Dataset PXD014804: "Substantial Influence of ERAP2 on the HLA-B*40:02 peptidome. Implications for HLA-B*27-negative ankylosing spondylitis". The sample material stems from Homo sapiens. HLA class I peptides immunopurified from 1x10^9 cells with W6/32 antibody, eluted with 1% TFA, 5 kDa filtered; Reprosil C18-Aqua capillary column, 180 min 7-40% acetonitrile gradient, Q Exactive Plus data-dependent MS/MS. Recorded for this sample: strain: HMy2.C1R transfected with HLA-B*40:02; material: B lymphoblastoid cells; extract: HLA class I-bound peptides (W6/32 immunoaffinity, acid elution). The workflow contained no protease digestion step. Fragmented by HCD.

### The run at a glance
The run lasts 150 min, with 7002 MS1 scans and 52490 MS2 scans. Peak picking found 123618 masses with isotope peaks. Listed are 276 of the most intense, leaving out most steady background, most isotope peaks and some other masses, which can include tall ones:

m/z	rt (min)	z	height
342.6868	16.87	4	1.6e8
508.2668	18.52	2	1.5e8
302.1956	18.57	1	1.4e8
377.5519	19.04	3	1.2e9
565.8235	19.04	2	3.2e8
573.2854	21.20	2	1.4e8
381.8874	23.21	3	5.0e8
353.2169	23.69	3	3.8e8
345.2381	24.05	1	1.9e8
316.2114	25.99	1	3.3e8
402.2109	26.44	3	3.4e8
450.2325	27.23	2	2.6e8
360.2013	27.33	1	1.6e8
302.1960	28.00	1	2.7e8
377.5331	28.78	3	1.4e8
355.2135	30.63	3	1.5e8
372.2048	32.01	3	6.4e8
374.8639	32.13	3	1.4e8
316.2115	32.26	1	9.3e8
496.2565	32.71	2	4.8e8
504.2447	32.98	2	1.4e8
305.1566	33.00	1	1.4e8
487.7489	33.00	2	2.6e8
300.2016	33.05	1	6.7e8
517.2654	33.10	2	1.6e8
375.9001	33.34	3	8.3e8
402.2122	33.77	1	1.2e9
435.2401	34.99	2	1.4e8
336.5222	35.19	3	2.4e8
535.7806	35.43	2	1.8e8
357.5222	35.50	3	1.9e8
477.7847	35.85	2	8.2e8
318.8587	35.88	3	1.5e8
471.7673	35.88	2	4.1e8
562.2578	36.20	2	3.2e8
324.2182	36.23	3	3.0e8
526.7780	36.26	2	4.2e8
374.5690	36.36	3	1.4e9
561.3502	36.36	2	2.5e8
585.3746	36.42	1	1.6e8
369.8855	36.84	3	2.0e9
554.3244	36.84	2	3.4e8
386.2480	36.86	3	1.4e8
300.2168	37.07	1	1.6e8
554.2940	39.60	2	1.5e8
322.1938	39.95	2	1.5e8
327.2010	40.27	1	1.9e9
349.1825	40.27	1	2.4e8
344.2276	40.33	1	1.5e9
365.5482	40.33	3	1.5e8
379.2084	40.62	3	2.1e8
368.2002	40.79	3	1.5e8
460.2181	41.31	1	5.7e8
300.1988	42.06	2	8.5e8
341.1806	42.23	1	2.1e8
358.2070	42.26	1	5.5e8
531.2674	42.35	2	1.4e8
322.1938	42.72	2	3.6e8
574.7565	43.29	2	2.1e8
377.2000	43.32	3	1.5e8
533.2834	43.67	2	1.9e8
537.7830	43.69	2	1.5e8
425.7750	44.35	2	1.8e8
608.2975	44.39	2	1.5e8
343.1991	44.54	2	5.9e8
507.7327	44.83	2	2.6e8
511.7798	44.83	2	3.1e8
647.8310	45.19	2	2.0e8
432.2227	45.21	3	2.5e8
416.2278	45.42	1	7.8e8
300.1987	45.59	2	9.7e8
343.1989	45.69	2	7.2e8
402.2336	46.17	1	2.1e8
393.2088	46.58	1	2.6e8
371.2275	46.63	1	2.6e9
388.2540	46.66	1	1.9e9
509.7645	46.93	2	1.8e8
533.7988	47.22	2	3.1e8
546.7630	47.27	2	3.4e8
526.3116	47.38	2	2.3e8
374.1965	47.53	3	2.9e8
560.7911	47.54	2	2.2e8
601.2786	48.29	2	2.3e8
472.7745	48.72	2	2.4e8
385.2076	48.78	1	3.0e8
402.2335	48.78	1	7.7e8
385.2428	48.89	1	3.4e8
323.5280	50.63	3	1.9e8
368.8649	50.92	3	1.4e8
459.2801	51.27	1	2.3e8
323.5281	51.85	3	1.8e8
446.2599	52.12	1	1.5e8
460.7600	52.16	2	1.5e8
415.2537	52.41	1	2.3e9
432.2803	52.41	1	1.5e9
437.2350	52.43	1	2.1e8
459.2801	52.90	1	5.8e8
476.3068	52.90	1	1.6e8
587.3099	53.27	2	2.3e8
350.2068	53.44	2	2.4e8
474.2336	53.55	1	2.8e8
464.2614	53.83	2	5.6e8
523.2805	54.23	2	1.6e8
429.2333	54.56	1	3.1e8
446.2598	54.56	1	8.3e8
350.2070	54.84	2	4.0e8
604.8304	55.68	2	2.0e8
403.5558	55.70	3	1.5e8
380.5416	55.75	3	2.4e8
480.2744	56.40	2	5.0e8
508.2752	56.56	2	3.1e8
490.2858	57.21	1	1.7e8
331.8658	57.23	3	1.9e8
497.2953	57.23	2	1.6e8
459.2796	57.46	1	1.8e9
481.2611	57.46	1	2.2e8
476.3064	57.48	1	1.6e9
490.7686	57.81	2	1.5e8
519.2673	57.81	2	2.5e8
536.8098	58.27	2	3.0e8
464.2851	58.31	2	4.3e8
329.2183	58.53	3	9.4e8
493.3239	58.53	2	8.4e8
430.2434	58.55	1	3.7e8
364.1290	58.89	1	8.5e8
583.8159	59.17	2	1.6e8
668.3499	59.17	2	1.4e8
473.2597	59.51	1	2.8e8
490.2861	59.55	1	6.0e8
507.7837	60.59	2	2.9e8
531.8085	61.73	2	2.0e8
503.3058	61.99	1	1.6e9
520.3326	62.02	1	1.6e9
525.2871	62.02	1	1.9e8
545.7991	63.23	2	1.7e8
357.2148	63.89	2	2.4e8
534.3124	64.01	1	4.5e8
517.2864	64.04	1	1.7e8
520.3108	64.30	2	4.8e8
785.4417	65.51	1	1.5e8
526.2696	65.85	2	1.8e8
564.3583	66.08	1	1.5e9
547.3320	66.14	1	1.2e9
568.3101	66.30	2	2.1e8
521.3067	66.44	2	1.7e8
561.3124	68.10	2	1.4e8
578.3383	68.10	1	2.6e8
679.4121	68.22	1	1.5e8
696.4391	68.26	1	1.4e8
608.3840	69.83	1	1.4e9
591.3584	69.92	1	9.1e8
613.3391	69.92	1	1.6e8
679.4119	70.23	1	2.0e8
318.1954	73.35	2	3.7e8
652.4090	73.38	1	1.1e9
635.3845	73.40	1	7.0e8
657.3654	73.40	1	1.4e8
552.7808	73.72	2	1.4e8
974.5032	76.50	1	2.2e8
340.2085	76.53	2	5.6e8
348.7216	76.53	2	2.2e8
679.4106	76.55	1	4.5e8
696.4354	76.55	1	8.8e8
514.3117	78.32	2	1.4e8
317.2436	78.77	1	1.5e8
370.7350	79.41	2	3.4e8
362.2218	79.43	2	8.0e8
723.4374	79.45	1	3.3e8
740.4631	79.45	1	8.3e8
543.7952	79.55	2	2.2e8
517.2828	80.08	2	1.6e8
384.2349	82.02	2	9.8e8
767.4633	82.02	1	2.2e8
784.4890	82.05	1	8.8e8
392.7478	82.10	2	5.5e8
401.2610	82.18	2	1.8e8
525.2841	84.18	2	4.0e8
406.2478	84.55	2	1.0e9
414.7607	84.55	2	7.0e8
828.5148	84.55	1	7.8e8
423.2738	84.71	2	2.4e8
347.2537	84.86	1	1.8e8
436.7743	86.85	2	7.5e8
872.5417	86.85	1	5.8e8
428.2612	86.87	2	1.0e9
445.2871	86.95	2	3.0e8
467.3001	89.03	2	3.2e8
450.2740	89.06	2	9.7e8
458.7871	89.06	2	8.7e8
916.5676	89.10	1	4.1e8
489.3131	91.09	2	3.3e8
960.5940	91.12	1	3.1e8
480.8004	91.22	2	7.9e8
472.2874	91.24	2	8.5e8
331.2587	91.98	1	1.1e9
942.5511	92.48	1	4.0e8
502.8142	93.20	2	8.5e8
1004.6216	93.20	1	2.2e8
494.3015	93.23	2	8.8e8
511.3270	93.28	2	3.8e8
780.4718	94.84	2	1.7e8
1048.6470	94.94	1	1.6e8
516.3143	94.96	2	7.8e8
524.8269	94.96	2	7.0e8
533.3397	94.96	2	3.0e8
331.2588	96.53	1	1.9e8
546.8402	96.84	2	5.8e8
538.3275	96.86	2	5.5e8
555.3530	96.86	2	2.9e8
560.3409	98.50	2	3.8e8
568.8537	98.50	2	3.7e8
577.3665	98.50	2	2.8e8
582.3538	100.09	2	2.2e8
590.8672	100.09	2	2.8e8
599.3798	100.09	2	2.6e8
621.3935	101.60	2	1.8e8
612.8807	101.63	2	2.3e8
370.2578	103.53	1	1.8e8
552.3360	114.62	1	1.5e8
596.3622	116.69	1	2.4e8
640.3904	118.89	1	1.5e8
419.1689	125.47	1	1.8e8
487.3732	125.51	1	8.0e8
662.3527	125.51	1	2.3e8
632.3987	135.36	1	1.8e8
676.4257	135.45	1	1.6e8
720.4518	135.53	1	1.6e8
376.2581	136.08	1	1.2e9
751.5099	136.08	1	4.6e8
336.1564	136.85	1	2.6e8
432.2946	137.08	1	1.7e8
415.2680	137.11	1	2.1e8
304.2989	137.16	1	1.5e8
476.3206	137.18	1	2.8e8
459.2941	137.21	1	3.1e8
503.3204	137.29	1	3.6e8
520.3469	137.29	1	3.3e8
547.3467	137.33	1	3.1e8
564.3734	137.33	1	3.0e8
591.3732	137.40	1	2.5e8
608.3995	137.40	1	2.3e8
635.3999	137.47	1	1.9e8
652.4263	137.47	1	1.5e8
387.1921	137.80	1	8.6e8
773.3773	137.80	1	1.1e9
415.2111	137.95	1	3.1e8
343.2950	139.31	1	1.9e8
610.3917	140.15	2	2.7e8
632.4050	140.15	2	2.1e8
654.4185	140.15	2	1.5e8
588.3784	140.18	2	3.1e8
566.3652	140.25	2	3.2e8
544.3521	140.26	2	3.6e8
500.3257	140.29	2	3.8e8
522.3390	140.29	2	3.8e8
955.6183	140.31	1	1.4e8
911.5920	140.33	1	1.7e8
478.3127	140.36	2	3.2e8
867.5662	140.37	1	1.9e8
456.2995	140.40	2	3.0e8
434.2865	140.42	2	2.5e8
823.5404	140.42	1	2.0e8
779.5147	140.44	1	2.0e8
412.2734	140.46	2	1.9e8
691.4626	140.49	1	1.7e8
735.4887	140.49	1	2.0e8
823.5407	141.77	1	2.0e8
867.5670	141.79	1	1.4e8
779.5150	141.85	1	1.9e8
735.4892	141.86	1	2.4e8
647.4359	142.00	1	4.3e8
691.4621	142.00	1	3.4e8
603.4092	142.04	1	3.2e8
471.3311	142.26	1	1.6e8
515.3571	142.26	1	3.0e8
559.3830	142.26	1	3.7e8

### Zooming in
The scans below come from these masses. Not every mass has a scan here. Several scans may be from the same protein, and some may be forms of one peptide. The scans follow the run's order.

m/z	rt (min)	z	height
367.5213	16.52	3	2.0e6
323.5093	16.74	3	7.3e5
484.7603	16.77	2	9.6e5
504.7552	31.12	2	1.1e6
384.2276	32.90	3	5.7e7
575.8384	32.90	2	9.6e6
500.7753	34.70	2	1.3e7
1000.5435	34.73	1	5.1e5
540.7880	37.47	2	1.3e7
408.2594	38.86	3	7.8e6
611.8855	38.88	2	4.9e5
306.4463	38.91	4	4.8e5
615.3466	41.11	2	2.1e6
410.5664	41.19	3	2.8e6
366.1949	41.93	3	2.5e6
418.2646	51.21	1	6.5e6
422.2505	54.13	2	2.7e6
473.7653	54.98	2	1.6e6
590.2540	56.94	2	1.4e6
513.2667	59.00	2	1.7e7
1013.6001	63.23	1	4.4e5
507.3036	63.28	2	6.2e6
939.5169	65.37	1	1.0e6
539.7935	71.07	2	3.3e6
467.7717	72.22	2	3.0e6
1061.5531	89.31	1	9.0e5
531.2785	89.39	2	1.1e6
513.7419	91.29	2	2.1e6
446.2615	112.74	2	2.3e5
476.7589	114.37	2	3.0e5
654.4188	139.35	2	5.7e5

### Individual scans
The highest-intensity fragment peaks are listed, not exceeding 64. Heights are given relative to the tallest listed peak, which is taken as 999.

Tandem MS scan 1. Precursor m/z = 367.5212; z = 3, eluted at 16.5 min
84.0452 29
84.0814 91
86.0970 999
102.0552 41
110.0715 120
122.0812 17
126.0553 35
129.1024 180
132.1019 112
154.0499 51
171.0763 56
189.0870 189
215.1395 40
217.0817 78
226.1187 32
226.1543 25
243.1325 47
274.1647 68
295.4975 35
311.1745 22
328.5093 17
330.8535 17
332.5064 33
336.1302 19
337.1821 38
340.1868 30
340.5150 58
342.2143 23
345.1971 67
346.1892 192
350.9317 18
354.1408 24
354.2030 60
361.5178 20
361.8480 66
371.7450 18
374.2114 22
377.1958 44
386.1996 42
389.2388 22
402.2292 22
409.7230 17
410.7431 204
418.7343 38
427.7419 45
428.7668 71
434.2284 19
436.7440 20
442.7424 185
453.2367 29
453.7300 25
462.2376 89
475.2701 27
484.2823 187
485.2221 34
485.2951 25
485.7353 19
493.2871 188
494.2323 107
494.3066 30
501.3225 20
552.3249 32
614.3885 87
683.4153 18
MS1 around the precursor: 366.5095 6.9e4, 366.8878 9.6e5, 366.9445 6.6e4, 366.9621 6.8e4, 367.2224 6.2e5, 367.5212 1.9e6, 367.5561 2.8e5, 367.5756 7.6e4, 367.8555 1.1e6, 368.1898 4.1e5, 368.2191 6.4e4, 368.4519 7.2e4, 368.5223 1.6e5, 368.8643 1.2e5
Best match: SEHM[Oxidation]RPSKL, 0.90
Peak annotations: 132.1019 is y1 | 374.2114 is y6^2+ | 442.7424 is y7^2+ | 295.4975 is y7^3+ | 217.0817 is b2 | 354.1408 is b3 | 683.4153 is y6-CH4SO | 342.2143 is y6-CH4SO^2+ | 410.7431 is y7-CH4SO^2+ | 434.2284 is y7-NH3^2+ | 336.1302 is b3-H2O | 189.0870 is a2 | 346.1892 is precursor-CH4SO^3+ | 361.5178 is precursor-H2O^3+ | 361.8480 is precursor-NH3^3+ | 84.0452 is Imm-E-H2O | 84.0814 is Imm-K-NH3 | 86.0970 is Imm-L/I | 102.0552 is Imm-E | 110.0715 is Imm-H

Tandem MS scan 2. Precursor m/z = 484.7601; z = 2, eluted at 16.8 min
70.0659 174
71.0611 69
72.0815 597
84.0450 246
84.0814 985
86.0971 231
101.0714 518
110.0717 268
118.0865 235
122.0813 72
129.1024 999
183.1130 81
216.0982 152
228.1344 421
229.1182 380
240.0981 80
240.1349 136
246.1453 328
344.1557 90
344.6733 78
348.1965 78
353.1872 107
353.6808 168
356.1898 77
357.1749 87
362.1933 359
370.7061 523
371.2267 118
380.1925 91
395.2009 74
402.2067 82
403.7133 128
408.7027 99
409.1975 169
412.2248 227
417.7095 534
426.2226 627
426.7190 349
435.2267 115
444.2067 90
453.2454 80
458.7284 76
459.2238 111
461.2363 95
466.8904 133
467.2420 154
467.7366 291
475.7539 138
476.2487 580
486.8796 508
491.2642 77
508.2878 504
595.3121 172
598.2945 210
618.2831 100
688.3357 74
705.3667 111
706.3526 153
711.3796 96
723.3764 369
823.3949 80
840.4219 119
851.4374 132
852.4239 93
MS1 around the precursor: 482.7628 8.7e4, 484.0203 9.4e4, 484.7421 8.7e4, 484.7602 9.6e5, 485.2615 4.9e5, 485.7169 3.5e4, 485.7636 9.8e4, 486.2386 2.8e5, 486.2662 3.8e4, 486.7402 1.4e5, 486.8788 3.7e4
Best match: KEIHSQQV, 0.99
Peak annotations: 118.0865 is y1 | 246.1453 is y2 | 461.2363 is y4 | 598.2945 is y5 | 711.3796 is y6 | 356.1898 is y6^2+ | 840.4219 is y7 | 371.2267 is b3 | 508.2878 is b4 | 723.3764 is b6 | 362.1933 is b6^2+ | 851.4374 is b7 | 426.2226 is b7^2+ | 228.1344 is y2-H2O | 229.1182 is y2-NH3 | 357.1749 is y3-NH3 | 444.2067 is y4-NH3 | 823.3949 is y7-NH3 | 240.1349 is b2-H2O | 491.2642 is b4-NH3 | 705.3667 is b6-H2O | 706.3526 is b6-NH3 | 353.1872 is b6-H2O^2+ | 353.6808 is b6-NH3^2+ | 417.7095 is b7-NH3^2+ | 475.7539 is precursor-H2O^2+ | 476.2487 is precursor-NH3^2+ | 216.0982 is SQ internal | 344.1557 is SQQ internal | 380.1925 is EIH internal | 72.0815 is Imm-V | 84.0450 is Imm-E-H2O | 84.0814 is Imm-K-NH3 | 86.0971 is Imm-L/I | 101.0714 is Imm-Q | 110.0717 is Imm-H

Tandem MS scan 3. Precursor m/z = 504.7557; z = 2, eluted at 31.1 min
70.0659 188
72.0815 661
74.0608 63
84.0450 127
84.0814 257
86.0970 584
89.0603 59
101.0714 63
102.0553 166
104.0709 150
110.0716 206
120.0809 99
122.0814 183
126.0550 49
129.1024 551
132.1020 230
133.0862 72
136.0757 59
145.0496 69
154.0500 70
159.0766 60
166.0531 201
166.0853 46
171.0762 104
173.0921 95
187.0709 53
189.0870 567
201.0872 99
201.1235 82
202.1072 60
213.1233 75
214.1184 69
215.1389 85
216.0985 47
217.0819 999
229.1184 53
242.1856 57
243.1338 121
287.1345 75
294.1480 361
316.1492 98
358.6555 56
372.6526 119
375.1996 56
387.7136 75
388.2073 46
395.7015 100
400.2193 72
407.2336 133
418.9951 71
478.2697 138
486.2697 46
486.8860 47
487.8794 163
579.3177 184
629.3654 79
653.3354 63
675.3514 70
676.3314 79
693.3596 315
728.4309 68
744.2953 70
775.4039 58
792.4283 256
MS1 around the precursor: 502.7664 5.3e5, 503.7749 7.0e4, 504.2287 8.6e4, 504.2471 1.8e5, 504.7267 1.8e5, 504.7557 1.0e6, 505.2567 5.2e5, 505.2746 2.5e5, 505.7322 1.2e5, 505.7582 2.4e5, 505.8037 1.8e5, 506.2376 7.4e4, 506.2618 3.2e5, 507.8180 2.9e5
Best match: SEVNTAIKM[Oxidation], 0.99
Peak annotations: 166.0531 is y1 | 294.1480 is y2 | 407.2336 is y3 | 478.2697 is y4 | 579.3177 is y5 | 693.3596 is y6 | 792.4283 is y7 | 217.0819 is b2 | 316.1492 is b3 | 629.3654 is y6-CH4SO | 675.3514 is y6-H2O | 676.3314 is y6-NH3 | 728.4309 is y7-CH4SO | 775.4039 is y7-NH3 | 387.7136 is y7-H2O^2+ | 388.2073 is y7-NH3^2+ | 189.0870 is a2 | 173.0921 is TA internal | 201.1235 is EV-CO internal | 214.1184 is VN internal | 216.0985 is NT internal | 229.1184 is EV internal | 242.1856 is IK internal | 287.1345 is NTA internal | 400.2193 is NTAI internal | 72.0815 is Imm-V | 74.0608 is Imm-T | 84.0450 is Imm-E-H2O | 84.0814 is Imm-K-NH3 | 86.0970 is Imm-L/I | 102.0553 is Imm-E

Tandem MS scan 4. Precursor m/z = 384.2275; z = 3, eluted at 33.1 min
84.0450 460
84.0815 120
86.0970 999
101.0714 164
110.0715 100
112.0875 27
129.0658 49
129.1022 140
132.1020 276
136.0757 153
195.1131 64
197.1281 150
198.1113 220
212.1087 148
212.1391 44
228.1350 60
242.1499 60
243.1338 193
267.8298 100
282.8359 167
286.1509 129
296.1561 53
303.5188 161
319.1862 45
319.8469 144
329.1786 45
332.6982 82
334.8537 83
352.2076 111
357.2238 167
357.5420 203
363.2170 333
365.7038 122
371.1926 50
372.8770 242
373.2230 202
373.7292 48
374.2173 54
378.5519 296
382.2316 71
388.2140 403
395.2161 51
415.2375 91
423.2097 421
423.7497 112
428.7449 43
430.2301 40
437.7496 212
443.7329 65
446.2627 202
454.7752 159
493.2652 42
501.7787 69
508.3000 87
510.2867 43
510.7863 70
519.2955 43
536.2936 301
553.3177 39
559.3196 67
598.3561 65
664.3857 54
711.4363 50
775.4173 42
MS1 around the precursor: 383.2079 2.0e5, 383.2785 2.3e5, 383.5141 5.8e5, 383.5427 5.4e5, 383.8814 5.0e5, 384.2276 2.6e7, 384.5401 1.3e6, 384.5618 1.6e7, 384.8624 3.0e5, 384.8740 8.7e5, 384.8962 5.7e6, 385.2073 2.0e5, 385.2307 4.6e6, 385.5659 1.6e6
Best match: REHIKVQQL, 0.99
Peak annotations: 132.1020 is y1 | 286.1509 is b2 | 423.2097 is b3 | 212.1087 is b3^2+ | 536.2936 is b4 | 664.3857 is b5 | 332.6982 is b5^2+ | 382.2316 is b6^2+ | 446.2627 is b7^2+ | 510.2867 is b8^2+ | 242.1499 is y2-H2O | 243.1338 is y2-NH3 | 371.1926 is y3-NH3 | 598.3561 is y5-NH3 | 711.4363 is y6-NH3 | 373.2230 is b6-H2O^2+ | 437.7496 is b7-NH3^2+ | 501.7787 is b8-NH3^2+ | 395.2161 is a3 | 508.3000 is a4 | 378.5519 is precursor-NH3^3+ | 228.1350 is VQ internal | 84.0450 is Imm-E-H2O | 84.0815 is Imm-K-NH3 | 86.0970 is Imm-L/I | 101.0714 is Imm-Q | 110.0715 is Imm-H | 112.0875 is Imm-R-NH3

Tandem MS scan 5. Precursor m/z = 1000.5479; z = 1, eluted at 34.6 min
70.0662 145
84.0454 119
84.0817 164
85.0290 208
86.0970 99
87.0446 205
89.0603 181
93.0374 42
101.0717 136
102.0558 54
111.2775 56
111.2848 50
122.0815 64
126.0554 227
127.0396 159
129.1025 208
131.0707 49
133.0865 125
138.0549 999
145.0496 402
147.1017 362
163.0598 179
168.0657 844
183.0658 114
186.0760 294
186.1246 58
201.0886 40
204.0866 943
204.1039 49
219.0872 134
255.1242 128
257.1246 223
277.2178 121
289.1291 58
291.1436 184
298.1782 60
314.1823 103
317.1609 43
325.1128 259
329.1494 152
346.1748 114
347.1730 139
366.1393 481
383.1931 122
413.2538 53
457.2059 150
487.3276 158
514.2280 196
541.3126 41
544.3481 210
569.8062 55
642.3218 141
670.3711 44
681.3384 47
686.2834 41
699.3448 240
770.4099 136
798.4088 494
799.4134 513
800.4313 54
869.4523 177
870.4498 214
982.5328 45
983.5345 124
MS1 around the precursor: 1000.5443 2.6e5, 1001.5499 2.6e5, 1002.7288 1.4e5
Best match: AEQQGKGVAL, 0.90
Peak annotations: 487.3276 is y5 | 544.3481 is y6 | 201.0886 is b2 | 329.1494 is b3 | 457.2059 is b4 | 514.2280 is b5 | 642.3218 is b6 | 699.3448 is b7 | 798.4088 is b8 | 869.4523 is b9 | 681.3384 is b7-H2O | 982.5328 is precursor-H2O | 84.0454 is Imm-E-H2O | 84.0817 is Imm-K-NH3 | 86.0970 is Imm-L/I | 101.0717 is Imm-Q | 102.0558 is Imm-E | 799.4134 is b8 13C

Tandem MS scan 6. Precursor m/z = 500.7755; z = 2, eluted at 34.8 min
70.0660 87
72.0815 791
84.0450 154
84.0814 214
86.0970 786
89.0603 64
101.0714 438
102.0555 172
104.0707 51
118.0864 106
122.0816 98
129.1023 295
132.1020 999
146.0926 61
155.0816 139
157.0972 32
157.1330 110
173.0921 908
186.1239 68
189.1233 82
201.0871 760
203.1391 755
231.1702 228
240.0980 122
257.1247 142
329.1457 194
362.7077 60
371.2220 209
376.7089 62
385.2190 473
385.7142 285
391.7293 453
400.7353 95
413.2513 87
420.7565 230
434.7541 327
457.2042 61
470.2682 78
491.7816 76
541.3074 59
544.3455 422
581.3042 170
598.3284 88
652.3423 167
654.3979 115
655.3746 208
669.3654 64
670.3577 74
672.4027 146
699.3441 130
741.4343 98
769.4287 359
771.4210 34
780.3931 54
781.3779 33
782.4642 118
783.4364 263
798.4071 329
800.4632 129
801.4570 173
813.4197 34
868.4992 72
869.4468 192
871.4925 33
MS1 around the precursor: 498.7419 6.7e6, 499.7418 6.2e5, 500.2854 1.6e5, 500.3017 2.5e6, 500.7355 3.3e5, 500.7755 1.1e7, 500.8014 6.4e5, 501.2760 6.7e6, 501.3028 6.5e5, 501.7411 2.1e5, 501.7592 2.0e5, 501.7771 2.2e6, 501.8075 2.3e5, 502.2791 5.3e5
Same neutral mass as scan 5, in a different charge state and at about the same time. The peaks in common include scan 5's b2, b3, b4, b7, b8, b9 and y6.
Best match: AEQQGKGVAL, 0.99
Peak annotations: 132.1020 is y1 | 203.1391 is y2 | 544.3455 is y6 | 672.4027 is y7 | 800.4632 is y8 | 400.7353 is y8^2+ | 201.0871 is b2 | 329.1457 is b3 | 457.2042 is b4 | 699.3441 is b7 | 798.4071 is b8 | 869.4468 is b9 | 655.3746 is y7-NH3 | 783.4364 is y8-NH3 | 780.3931 is b8-H2O | 781.3779 is b8-NH3 | 173.0921 is a2 | 129.1023 is GV-CO internal | 157.0972 is GV internal | 186.1239 is GK internal | 257.1247 is QQ internal | 72.0815 is Imm-V | 84.0450 is Imm-E-H2O | 84.0814 is Imm-K-NH3 | 86.0970 is Imm-L/I | 101.0714 is Imm-Q | 102.0555 is Imm-E

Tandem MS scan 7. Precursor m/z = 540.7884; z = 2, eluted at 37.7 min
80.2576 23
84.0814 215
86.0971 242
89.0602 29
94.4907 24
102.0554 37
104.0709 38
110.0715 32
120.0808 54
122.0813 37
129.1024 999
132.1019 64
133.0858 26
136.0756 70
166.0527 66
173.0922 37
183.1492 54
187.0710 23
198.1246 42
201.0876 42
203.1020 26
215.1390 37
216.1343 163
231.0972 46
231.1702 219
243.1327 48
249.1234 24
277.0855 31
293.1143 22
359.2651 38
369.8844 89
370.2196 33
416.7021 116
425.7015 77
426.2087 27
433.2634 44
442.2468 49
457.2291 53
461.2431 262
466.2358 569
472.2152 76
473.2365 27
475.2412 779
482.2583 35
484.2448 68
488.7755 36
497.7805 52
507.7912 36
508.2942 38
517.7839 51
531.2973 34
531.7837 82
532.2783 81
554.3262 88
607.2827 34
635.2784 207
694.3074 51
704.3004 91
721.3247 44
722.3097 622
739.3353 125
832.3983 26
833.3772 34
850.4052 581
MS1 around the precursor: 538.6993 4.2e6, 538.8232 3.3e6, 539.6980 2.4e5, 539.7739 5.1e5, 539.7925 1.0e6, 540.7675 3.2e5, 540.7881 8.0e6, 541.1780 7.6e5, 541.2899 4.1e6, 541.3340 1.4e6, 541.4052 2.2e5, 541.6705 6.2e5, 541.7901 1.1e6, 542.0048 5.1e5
Best match: REGEYSKVL, 0.99
Peak annotations: 132.1019 is y1 | 231.1702 is y2 | 359.2651 is y3 | 472.2152 is b4 | 635.2784 is b5 | 722.3097 is b6 | 850.4052 is b7 | 425.7015 is b7^2+ | 475.2412 is b8^2+ | 215.1390 is y4-NH3^2+ | 704.3004 is b6-H2O | 832.3983 is b7-H2O | 833.3772 is b7-NH3 | 416.7021 is b7-H2O^2+ | 466.2358 is b8-H2O^2+ | 607.2827 is a5 | 531.7837 is precursor-H2O^2+ | 532.2783 is precursor-NH3^2+ | 187.0710 is EG internal | 198.1246 is SK-H2O internal | 216.1343 is SK internal | 293.1143 is EY internal | 84.0814 is Imm-K-NH3 | 86.0971 is Imm-L/I | 102.0554 is Imm-E | 136.0756 is Imm-Y

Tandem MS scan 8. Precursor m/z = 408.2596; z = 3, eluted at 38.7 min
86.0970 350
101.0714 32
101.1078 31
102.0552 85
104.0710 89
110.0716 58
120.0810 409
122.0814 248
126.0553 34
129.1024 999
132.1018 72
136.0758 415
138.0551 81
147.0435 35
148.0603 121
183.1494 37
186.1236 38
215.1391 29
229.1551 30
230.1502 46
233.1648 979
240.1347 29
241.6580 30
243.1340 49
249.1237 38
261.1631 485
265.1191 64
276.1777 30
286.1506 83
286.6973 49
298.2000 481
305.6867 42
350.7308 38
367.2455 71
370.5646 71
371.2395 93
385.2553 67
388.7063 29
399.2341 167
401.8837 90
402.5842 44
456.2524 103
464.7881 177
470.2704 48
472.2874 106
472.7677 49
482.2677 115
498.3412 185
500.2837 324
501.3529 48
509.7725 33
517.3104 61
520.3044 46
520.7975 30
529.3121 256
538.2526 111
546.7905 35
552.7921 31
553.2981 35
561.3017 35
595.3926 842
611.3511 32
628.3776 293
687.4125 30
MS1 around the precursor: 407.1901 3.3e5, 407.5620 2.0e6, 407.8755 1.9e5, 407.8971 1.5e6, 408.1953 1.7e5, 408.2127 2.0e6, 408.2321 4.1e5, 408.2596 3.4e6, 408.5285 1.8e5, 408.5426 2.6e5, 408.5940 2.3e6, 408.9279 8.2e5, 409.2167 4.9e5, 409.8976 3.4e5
Best match: REITKPLRPL, 0.99
Peak annotations: 132.1018 is y1 | 229.1551 is y2 | 385.2553 is y3 | 498.3412 is y4 | 595.3926 is y5 | 298.2000 is y5^2+ | 286.1506 is b2 | 399.2341 is b3 | 500.2837 is b4 | 628.3776 is b5 | 367.2455 is y3-H2O | 482.2677 is b4-H2O | 611.3511 is b5-NH3 | 305.6867 is b5-H2O^2+ | 371.2395 is a3 | 472.2874 is a4 | 402.5842 is precursor-NH3^3+ | 86.0970 is Imm-L/I | 101.1078 is Imm-K | 102.0552 is Imm-E

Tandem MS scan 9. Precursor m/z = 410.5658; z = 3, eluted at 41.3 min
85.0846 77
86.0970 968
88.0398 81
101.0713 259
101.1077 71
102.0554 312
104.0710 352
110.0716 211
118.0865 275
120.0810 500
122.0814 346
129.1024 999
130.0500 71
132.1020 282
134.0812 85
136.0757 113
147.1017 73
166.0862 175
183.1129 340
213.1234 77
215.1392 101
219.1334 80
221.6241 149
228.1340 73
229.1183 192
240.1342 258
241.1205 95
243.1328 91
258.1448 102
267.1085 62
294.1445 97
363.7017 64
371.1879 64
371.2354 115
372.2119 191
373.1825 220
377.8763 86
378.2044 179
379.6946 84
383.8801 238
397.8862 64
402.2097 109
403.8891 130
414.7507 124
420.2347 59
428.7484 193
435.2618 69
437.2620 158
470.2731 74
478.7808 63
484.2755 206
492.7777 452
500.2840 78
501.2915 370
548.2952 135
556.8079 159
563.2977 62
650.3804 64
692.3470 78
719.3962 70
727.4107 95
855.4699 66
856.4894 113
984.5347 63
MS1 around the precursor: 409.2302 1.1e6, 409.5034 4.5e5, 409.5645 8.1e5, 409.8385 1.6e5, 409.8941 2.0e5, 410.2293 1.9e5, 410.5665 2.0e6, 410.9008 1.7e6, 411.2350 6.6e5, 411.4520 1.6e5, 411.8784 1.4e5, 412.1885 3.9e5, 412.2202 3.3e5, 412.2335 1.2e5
Best match: KELESRLQQV, 0.99
Peak annotations: 118.0865 is y1 | 258.1448 is b2 | 856.4894 is b7 | 428.7484 is b7^2+ | 492.7777 is b8^2+ | 556.8079 is b9^2+ | 228.1340 is y2-H2O | 229.1183 is y2-NH3 | 240.1342 is b2-H2O | 241.1205 is b2-NH3 | 420.2347 is b7-NH3^2+ | 548.2952 is b9-NH3^2+ | 101.1077 is a1 | 373.1825 is ESR internal | 86.0970 is Imm-L/I | 101.0713 is Imm-Q | 102.0554 is Imm-E

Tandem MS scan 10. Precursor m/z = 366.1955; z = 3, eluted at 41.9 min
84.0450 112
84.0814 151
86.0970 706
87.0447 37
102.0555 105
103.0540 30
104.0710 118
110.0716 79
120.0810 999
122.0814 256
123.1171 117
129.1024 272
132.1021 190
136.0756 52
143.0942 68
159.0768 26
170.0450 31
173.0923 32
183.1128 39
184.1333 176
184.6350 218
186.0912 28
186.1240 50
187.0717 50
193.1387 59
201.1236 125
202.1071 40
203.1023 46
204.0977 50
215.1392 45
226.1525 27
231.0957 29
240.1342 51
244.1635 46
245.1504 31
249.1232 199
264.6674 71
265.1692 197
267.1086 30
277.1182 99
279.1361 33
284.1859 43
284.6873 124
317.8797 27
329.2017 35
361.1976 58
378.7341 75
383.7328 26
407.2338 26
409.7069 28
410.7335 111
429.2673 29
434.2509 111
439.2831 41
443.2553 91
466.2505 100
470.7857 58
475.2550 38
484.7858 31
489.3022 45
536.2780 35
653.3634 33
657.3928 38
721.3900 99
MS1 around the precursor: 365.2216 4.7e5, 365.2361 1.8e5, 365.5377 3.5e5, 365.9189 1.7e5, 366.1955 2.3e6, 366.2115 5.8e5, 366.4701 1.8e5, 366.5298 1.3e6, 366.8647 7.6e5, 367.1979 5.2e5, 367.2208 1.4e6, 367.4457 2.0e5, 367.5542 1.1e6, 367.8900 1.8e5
Best match: FEVGKEKM[Oxidation]L, 0.99
Peak annotations: 132.1021 is y1 | 279.1361 is y2 | 407.2338 is y3 | 536.2780 is y4 | 721.3900 is y6 | 361.1976 is y6^2+ | 410.7335 is y7^2+ | 475.2550 is y8^2+ | 277.1182 is b2 | 215.1392 is y2-CH4SO | 657.3928 is y6-CH4SO | 329.2017 is y6-CH4SO^2+ | 378.7341 is y7-CH4SO^2+ | 443.2553 is y8-CH4SO^2+ | 466.2505 is y8-H2O^2+ | 249.1232 is a2 | 186.1240 is GK internal | 84.0450 is Imm-E-H2O | 84.0814 is Imm-K-NH3 | 86.0970 is Imm-L/I | 102.0555 is Imm-E | 120.0810 is Imm-F

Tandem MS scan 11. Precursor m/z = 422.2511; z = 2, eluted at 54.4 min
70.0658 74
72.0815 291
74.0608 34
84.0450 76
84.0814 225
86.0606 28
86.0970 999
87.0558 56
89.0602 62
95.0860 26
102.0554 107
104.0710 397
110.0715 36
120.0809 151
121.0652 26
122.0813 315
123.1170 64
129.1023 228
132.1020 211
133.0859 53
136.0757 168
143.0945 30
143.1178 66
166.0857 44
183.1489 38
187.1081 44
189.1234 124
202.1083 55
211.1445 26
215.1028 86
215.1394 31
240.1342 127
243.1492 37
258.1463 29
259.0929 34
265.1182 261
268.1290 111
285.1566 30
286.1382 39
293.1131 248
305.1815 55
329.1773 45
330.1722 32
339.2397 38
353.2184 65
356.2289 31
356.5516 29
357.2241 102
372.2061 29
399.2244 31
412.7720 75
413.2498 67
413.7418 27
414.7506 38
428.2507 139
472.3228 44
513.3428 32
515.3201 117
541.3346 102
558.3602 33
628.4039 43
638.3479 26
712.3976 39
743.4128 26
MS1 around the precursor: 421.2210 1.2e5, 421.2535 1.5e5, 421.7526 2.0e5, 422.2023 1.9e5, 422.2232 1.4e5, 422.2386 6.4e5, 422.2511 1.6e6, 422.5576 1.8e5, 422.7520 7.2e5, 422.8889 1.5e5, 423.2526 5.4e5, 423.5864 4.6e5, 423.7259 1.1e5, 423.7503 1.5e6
Best match: KEAVLNGL, 0.99
Peak annotations: 132.1020 is y1 | 189.1234 is y2 | 515.3201 is y5 | 258.1463 is b2 | 428.2507 is b4 | 541.3346 is b5 | 712.3976 is b7 | 285.1566 is y3-H2O | 286.1382 is y3-NH3 | 399.2244 is y4-NH3 | 240.1342 is b2-H2O | 638.3479 is b6-NH3 | 513.3428 is a5 | 413.2498 is precursor-H2O^2+ | 413.7418 is precursor-NH3^2+ | 72.0815 is Imm-V | 84.0450 is Imm-E-H2O | 84.0814 is Imm-K-NH3 | 86.0970 is Imm-L/I | 87.0558 is Imm-N | 102.0554 is Imm-E

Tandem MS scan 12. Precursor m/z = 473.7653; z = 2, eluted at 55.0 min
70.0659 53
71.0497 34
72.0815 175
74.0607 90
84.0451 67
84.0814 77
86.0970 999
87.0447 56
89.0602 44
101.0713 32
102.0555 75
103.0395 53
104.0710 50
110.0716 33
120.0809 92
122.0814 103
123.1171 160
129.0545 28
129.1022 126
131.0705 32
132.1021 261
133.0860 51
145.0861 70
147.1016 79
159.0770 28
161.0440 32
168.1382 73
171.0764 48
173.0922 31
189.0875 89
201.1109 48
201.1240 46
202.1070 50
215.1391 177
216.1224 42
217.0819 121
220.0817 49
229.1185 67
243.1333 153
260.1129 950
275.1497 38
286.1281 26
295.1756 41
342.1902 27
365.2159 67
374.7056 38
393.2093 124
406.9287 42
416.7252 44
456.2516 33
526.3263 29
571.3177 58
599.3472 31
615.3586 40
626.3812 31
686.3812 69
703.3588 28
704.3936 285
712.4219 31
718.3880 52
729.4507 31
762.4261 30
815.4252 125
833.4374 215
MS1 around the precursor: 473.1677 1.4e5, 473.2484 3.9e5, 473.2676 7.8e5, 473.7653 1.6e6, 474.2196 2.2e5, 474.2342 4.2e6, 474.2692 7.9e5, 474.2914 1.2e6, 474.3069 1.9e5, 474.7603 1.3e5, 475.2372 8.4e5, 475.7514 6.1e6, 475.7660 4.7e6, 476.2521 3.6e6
Best match: LESRISEL, 0.55; IERLSSEL, 0.15; IESRLSEL, 0.10
Peak annotations under the best match: 132.1021 is y1 | 704.3936 is y6 | 833.4374 is y7 | 243.1333 is b2 | 599.3472 is b5 | 686.3812 is b6 | 815.4252 is b7 | 215.1391 is a2 | 84.0451 is Imm-E-H2O | 86.0970 is Imm-L/I | 102.0555 is Imm-E

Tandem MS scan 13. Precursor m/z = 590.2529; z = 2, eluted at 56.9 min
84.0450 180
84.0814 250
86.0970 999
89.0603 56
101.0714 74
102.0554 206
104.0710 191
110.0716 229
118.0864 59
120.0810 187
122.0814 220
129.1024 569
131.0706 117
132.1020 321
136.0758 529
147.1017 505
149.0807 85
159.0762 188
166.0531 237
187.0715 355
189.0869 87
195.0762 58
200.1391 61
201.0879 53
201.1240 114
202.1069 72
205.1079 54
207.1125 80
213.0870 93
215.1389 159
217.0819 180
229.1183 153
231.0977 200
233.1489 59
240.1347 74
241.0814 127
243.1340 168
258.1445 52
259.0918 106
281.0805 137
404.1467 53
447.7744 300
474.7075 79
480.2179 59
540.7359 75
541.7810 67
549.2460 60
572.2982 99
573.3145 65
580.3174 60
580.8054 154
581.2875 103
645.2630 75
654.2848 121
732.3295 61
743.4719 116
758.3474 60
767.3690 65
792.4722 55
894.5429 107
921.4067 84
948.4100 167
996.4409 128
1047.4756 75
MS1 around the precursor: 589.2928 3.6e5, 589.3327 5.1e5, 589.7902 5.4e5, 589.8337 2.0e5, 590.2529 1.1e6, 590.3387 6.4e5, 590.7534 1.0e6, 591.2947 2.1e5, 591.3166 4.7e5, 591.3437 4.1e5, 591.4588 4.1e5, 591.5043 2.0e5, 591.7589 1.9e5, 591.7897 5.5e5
Best match: EEYLHLNDM[Oxidation], 0.99
Peak annotations: 166.0531 is y1 | 281.0805 is y2 | 645.2630 is y5 | 758.3474 is y6 | 921.4067 is y7 | 259.0918 is b2 | 217.0819 is y2-CH4SO | 241.0814 is b2-H2O | 404.1467 is b3-H2O | 654.2848 is b5-H2O | 767.3690 is b6-H2O | 996.4409 is b8-H2O | 102.0554 is a1 | 231.0977 is a2 | 480.2179 is HLND internal | 84.0450 is Imm-E-H2O | 86.0970 is Imm-L/I | 110.0716 is Imm-H | 136.0758 is Imm-Y

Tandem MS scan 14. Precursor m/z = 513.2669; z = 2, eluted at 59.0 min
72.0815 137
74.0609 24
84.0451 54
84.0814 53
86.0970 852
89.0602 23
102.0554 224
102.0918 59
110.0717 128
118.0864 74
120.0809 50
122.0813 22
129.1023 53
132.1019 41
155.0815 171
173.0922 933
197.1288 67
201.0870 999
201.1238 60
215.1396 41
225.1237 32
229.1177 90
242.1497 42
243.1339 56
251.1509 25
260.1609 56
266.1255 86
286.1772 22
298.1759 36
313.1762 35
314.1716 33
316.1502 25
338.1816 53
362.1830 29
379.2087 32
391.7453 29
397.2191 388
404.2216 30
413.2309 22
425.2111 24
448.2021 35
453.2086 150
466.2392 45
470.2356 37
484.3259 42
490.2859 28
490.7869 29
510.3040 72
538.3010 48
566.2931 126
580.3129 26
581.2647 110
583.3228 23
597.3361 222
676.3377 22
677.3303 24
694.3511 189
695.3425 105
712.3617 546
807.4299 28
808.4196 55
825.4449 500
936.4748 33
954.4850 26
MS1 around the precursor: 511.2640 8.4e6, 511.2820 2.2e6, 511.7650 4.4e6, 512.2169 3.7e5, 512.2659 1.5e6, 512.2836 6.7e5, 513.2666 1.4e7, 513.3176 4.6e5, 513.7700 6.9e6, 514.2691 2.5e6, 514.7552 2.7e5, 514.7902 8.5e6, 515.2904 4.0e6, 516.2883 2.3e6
Best match: AEIDSIHQL, 0.99
Peak annotations: 132.1019 is y1 | 260.1609 is y2 | 397.2191 is y3 | 510.3040 is y4 | 597.3361 is y5 | 712.3617 is y6 | 825.4449 is y7 | 413.2309 is y7^2+ | 954.4850 is y8 | 201.0870 is b2 | 314.1716 is b3 | 242.1497 is y2-H2O | 243.1339 is y2-NH3 | 379.2087 is y3-H2O | 580.3129 is y5-NH3 | 694.3511 is y6-H2O | 695.3425 is y6-NH3 | 807.4299 is y7-H2O | 808.4196 is y7-NH3 | 404.2216 is y7-H2O^2+ | 936.4748 is y8-H2O | 173.0922 is a2 | 286.1772 is a3 | 201.1238 is SI internal | 229.1177 is ID internal | 251.1509 is IH internal | 266.1255 is HQ internal | 316.1502 is IDS internal | 338.1816 is SIH internal | 453.2086 is DSIH internal | 466.2392 is SIHQ internal | 84.0451 is Imm-E-H2O | 86.0970 is Imm-L/I | 102.0554 is Imm-E | 110.0717 is Imm-H

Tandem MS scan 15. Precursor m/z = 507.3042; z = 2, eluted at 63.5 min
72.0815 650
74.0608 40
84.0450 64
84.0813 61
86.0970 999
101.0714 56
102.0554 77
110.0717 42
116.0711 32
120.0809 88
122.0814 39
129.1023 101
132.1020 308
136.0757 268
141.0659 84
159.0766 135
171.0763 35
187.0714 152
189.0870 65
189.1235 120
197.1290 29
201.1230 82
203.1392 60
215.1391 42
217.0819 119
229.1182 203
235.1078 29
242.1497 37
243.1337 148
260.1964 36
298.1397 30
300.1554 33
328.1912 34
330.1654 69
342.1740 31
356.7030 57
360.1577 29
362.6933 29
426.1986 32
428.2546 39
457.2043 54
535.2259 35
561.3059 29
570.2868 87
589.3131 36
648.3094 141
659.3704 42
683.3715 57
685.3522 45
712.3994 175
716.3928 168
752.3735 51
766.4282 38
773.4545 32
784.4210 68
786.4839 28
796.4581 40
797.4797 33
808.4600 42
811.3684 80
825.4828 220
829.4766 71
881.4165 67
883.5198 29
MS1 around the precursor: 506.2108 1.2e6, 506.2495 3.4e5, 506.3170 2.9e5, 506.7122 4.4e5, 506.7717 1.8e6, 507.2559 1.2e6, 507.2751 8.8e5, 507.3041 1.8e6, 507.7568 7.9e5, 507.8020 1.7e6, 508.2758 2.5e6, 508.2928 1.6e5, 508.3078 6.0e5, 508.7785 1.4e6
Best match: KEAVLNGLVA, 0.90
Peak annotations: 189.1235 is y2 | 428.2546 is b4 | 328.1912 is b6^2+ | 712.3994 is b7 | 356.7030 is b7^2+ | 825.4828 is b8 | 808.4600 is b8-NH3 | 300.1554 is EAV internal | 72.0815 is Imm-V | 84.0450 is Imm-E-H2O | 84.0813 is Imm-K-NH3 | 86.0970 is Imm-L/I | 102.0554 is Imm-E

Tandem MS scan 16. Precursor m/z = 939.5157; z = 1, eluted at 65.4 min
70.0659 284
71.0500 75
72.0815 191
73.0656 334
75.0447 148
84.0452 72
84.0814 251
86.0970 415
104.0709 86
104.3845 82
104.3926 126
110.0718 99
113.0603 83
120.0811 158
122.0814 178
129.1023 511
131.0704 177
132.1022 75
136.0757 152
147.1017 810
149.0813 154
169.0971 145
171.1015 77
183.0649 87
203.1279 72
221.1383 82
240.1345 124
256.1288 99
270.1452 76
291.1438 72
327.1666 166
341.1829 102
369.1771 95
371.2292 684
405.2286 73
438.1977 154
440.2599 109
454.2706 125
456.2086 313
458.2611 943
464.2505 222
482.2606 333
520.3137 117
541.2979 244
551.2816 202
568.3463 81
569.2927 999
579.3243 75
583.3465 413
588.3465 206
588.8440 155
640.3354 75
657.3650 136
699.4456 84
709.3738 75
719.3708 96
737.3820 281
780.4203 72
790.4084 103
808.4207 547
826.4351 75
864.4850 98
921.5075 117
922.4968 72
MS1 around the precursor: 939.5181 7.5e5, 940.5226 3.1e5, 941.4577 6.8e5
Best match: [Gln->pyro-Glu]-QEKISPAAL, 0.99
Peak annotations: 132.1022 is y1 | 371.2292 is y4 | 458.2611 is y5 | 699.4456 is y7 | 369.1771 is b3 | 482.2606 is b4 | 569.2927 is b5 | 737.3820 is b7 | 808.4207 is b8 | 464.2505 is b4-H2O | 551.2816 is b5-H2O | 719.3708 is b7-H2O | 790.4084 is b8-H2O | 84.0452 is a1 | 341.1829 is a3 | 541.2979 is a5 | 780.4203 is a8 | 921.5075 is precursor-H2O | 922.4968 is precursor-NH3 | 169.0971 is PA internal | 240.1345 is PAA internal | 256.1288 is SPA internal | 327.1666 is SPAA internal | 70.0659 is Imm-P | 84.0814 is Imm-K-NH3 | 86.0970 is Imm-L/I

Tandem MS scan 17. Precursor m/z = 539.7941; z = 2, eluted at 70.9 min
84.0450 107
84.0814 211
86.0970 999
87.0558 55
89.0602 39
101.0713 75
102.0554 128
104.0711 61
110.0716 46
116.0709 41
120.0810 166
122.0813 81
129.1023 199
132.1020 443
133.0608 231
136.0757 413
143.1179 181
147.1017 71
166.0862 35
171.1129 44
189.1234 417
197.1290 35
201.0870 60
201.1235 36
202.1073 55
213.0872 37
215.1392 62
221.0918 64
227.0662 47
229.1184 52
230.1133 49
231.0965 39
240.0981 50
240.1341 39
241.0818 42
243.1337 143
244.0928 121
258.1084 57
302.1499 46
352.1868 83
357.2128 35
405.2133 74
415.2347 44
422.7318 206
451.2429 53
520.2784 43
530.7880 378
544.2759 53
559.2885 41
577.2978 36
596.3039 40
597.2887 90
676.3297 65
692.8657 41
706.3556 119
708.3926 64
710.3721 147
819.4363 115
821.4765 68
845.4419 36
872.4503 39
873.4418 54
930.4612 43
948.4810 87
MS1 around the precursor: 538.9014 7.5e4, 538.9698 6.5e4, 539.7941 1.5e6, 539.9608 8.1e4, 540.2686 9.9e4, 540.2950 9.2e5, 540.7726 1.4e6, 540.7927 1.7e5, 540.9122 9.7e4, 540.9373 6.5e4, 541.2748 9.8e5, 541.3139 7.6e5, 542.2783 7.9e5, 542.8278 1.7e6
Best match: QEIKDIYGL, 0.99
Peak annotations: 132.1020 is y1 | 189.1234 is y2 | 352.1868 is y3 | 708.3926 is y6 | 821.4765 is y7 | 258.1084 is b2 | 171.1129 is y2-H2O | 240.0981 is b2-H2O | 241.0818 is b2-NH3 | 596.3039 is b5-H2O | 597.2887 is b5-NH3 | 710.3721 is b6-NH3 | 872.4503 is b7-H2O | 873.4418 is b7-NH3 | 930.4612 is b8-NH3 | 101.0713 is a1 | 230.1133 is a2 | 530.7880 is precursor-H2O^2+ | 201.1235 is DI-CO internal | 215.1392 is EI-CO internal | 221.0918 is YG internal | 229.1184 is DI internal | 243.1337 is EI internal | 357.2128 is IKD internal | 520.2784 is KDIY internal | 84.0450 is Imm-E-H2O | 84.0814 is Imm-K-NH3 | 86.0970 is Imm-L/I | 102.0554 is Imm-E | 136.0757 is Imm-Y
Likely also present: KEFPGFLEN [z=2] - 133.0608 is y1 | 405.2133 is b3 | 559.2885 is b5 | 676.3297 is y6 | 706.3556 is b6 | 819.4363 is b7 | 948.4810 is b8

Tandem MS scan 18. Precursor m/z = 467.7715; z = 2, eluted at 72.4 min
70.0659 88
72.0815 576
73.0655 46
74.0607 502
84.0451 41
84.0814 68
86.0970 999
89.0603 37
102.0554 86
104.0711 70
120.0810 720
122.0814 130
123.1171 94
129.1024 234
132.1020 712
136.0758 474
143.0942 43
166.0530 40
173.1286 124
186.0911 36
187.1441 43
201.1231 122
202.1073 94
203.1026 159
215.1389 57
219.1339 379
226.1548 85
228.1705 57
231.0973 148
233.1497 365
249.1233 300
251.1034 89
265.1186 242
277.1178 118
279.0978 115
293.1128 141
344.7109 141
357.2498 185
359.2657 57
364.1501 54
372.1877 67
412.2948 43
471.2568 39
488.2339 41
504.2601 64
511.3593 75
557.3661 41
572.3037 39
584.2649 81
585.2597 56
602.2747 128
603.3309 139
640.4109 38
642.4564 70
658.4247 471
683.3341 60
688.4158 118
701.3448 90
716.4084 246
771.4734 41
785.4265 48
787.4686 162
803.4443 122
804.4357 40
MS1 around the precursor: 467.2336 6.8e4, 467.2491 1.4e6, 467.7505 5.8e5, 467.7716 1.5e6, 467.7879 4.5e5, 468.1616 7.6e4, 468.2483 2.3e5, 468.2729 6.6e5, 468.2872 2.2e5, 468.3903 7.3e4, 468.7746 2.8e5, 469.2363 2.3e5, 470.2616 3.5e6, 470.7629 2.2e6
Best match: FEARVISL, 0.99
Peak annotations: 132.1020 is y1 | 219.1339 is y2 | 658.4247 is y6 | 787.4686 is y7 | 277.1178 is b2 | 504.2601 is b4 | 603.3309 is b5 | 716.4084 is b6 | 803.4443 is b7 | 201.1231 is y2-H2O | 640.4109 is y6-H2O | 785.4265 is b7-H2O | 249.1233 is a2 | 688.4158 is a6 | 72.0815 is Imm-V | 84.0451 is Imm-E-H2O | 86.0970 is Imm-L/I | 102.0554 is Imm-E | 120.0810 is Imm-F

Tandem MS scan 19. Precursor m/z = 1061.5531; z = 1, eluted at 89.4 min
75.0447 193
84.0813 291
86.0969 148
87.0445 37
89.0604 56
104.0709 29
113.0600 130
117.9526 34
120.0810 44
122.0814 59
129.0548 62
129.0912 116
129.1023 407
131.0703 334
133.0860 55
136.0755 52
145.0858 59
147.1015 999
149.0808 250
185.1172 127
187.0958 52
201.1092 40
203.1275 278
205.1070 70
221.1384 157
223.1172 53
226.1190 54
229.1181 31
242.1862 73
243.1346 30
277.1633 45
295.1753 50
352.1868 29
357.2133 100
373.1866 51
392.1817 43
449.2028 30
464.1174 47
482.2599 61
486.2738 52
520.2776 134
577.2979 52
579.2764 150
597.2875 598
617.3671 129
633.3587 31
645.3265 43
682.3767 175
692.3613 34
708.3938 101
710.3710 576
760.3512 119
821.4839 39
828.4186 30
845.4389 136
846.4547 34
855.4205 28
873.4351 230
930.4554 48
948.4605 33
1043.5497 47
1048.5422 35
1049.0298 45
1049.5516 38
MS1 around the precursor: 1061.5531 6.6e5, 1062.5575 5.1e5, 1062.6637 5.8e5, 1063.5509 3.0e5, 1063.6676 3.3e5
Relative to scan 17, this peptide measures about 17.03 Da lighter. Shared peaks include scan 17's y3, y6 and y7.
Best match: [Gln->pyro-Glu]-QEIKDIYGL, 0.99
Peak annotations: 352.1868 is y3 | 708.3938 is y6 | 821.4839 is y7 | 482.2599 is b4 | 597.2875 is b5 | 710.3710 is b6 | 873.4351 is b7 | 930.4554 is b8 | 579.2764 is b5-H2O | 692.3613 is b6-H2O | 855.4205 is b7-H2O | 682.3767 is a6 | 845.4389 is a7 | 1043.5497 is precursor-H2O | 357.2133 is IKD internal | 392.1817 is DIY internal | 449.2028 is DIYG internal | 520.2776 is KDIY internal | 84.0813 is Imm-K-NH3 | 86.0969 is Imm-L/I | 136.0755 is Imm-Y

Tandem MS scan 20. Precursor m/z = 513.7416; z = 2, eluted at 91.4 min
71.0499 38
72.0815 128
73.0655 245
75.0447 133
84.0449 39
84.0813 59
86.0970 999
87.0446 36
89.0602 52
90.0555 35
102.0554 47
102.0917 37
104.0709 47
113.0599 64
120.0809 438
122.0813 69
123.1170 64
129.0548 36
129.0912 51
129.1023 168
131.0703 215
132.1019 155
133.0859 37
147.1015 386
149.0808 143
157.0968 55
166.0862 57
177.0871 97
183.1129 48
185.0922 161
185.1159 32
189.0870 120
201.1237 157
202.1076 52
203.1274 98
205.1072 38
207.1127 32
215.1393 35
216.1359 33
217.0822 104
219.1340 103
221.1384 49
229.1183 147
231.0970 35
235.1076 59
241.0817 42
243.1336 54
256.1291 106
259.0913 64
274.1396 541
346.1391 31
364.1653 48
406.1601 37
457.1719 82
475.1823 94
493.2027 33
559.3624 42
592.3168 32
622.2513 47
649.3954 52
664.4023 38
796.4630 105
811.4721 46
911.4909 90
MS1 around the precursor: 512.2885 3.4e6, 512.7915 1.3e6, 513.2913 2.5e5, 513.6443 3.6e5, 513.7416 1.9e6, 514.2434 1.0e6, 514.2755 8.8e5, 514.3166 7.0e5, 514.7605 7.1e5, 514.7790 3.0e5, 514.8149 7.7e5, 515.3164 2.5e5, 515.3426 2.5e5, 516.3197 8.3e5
Best match: EEFSFIPSA, 0.99
Peak annotations: 90.0555 is y1 | 177.0871 is y2 | 274.1396 is y3 | 259.0913 is b2 | 406.1601 is b3 | 493.2027 is b4 | 256.1291 is y3-H2O | 241.0817 is b2-H2O | 475.1823 is b4-H2O | 622.2513 is b5-H2O | 102.0554 is a1 | 231.0970 is a2 | 84.0449 is Imm-E-H2O | 86.0970 is Imm-L/I | 120.0809 is Imm-F

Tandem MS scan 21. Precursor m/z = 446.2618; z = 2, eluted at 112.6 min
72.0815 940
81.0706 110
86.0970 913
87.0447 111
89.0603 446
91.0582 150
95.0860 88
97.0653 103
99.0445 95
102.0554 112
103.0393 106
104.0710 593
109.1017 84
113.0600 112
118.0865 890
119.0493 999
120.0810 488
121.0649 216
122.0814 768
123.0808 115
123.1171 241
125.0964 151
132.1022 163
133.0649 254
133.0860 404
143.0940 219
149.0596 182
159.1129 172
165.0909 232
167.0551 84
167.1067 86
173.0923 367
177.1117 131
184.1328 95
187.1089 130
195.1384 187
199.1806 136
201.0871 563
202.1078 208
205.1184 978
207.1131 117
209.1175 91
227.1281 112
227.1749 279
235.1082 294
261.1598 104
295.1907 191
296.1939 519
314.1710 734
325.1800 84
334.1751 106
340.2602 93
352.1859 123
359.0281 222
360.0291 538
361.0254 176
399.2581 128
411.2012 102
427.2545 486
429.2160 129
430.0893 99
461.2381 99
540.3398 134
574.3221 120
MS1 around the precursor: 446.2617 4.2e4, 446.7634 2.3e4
Best match: AELLIFSV, 0.95
Peak annotations: 118.0865 is y1 | 205.1184 is y2 | 352.1859 is y3 | 201.0871 is b2 | 314.1710 is b3 | 427.2545 is b4 | 540.3398 is b5 | 187.1089 is y2-H2O | 334.1751 is y3-H2O | 173.0923 is a2 | 399.2581 is a4 | 340.2602 is LLI internal | 72.0815 is Imm-V | 86.0970 is Imm-L/I | 102.0554 is Imm-E | 120.0810 is Imm-F

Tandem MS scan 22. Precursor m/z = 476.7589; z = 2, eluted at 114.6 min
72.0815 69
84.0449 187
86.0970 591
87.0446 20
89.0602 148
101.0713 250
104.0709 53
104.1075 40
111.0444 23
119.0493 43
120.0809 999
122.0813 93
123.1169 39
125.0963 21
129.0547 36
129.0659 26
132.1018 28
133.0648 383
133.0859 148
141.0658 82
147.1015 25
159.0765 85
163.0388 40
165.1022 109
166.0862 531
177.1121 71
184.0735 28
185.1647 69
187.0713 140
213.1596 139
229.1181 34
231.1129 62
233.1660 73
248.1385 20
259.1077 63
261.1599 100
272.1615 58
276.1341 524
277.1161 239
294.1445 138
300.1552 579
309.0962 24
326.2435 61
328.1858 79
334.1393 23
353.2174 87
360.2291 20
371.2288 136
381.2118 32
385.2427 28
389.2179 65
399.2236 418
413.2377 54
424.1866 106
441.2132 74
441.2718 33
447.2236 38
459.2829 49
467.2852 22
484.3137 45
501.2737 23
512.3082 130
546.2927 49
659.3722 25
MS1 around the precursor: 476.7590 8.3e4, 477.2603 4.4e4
Best match: ADLVIFQF, 0.99
Peak annotations: 166.0862 is y1 | 294.1445 is y2 | 441.2132 is y3 | 187.0713 is b2 | 300.1552 is b3 | 399.2236 is b4 | 512.3082 is b5 | 659.3722 is b6 | 276.1341 is y2-H2O | 277.1161 is y2-NH3 | 424.1866 is y3-NH3 | 381.2118 is b4-H2O | 159.0765 is a2 | 272.1615 is a3 | 371.2288 is a4 | 484.3137 is a5 | 185.1647 is LV-CO internal | 213.1596 is LV internal | 229.1181 is DL internal | 233.1660 is IF-CO internal | 261.1599 is IF internal | 326.2435 is LVI internal | 328.1858 is DLV internal | 360.2291 is VIF internal | 389.2179 is IFQ internal | 441.2718 is DLVI internal | 72.0815 is Imm-V | 84.0449 is Imm-Q-NH3 | 86.0970 is Imm-L/I | 101.0713 is Imm-Q | 120.0809 is Imm-F

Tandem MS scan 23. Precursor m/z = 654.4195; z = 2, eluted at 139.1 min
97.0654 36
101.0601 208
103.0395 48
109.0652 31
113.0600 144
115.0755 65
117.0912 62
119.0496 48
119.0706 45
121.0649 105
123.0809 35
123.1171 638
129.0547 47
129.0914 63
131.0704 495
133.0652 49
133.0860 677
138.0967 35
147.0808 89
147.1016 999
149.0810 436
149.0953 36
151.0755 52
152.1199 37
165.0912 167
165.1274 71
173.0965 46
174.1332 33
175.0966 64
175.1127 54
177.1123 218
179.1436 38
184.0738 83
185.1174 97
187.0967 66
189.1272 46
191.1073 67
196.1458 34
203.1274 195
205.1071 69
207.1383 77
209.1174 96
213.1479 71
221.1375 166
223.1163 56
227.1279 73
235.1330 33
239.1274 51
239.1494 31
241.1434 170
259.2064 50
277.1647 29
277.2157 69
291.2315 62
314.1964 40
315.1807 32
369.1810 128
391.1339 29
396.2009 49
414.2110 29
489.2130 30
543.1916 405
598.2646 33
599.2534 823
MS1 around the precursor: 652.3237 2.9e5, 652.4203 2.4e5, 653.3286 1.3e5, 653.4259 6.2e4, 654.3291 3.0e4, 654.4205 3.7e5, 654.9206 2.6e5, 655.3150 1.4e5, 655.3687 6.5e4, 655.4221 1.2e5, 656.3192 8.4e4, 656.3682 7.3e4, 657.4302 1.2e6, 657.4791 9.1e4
Best match: no reliable match

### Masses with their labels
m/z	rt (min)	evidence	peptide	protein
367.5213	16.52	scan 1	SEHM[Oxidation]RPSKL	RESF1
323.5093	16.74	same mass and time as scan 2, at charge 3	KEIHSQQV	STX18
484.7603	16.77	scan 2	KEIHSQQV	STX18
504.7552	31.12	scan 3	SEVNTAIKM[Oxidation]	RPIA
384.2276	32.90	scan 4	REHIKVQQL	EIF4G1
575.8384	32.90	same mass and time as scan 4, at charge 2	REHIKVQQL	EIF4G1
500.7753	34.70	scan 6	AEQQGKGVAL	EIF4G1
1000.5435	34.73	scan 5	AEQQGKGVAL	EIF4G1
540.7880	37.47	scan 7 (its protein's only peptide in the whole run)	REGEYSKVL	MRPL14 (rests on one peptide)
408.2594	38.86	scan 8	REITKPLRPL	EIF4G1
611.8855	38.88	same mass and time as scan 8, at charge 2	REITKPLRPL	EIF4G1
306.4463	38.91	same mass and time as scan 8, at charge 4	REITKPLRPL	EIF4G1
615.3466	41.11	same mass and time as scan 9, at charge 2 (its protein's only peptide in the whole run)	KELESRLQQV	METTL5 (rests on one peptide)
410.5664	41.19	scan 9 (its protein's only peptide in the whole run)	KELESRLQQV	METTL5 (rests on one peptide)
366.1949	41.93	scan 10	FEVGKEKM[Oxidation]L	BAZ1B
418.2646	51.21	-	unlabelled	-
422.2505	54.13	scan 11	KEAVLNGL	ATP5MG
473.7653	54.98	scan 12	LESRISEL (uncertain)	MYO18A (or a close relative), if the peptide is right
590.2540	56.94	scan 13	EEYLHLNDM[Oxidation]	EIF4G1
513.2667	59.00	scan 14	AEIDSIHQL	STX18
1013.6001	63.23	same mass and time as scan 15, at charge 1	KEAVLNGLVA	ATP5MG
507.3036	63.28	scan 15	KEAVLNGLVA	ATP5MG
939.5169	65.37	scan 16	[Gln->pyro-Glu]-QEKISPAAL	PYCR2
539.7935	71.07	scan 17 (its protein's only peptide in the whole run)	QEIKDIYGL	LDAH (rests on one peptide)
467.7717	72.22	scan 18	FEARVISL	BAZ1B
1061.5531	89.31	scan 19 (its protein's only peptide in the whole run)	[Gln->pyro-Glu]-QEIKDIYGL	LDAH (rests on one peptide)
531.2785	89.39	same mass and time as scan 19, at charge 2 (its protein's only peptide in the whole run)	[Gln->pyro-Glu]-QEIKDIYGL	LDAH (rests on one peptide)
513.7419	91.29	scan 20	EEFSFIPSA	CDK12
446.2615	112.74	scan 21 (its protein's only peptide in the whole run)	AELLIFSV	RTN3 (rests on one peptide)
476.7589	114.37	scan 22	ADLVIFQF	NQO2 (or a close relative)
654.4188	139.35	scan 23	unlabelled	-

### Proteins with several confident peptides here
- Scans 2 and 14: 2 peptides of Syntaxin-18 (STX18, Q9P2W9). These scans cover residues 120-127 and 279-287 of its 335 residues.
- Scans 4, 5, 6, 8 and 13: 4 peptides of Eukaryotic translation initiation factor 4 gamma 1 (EIF4G1, Q04637). These scans cover residues 1015-1023, 1251-1259, 1360-1369 and 1570-1579 of its 1599 residues.
- Scans 10 and 18: 2 peptides of Tyrosine-protein kinase BAZ1B (BAZ1B, Q9UIG0). These scans cover residues 122-130 and 1080-1087 of its 1483 residues.
- Scans 11 and 15: 2 peptides of ATP synthase F(0) complex subunit g, mitochondrial (ATP5MG, O75964). These scans cover residues 71-80 of its 103 residues.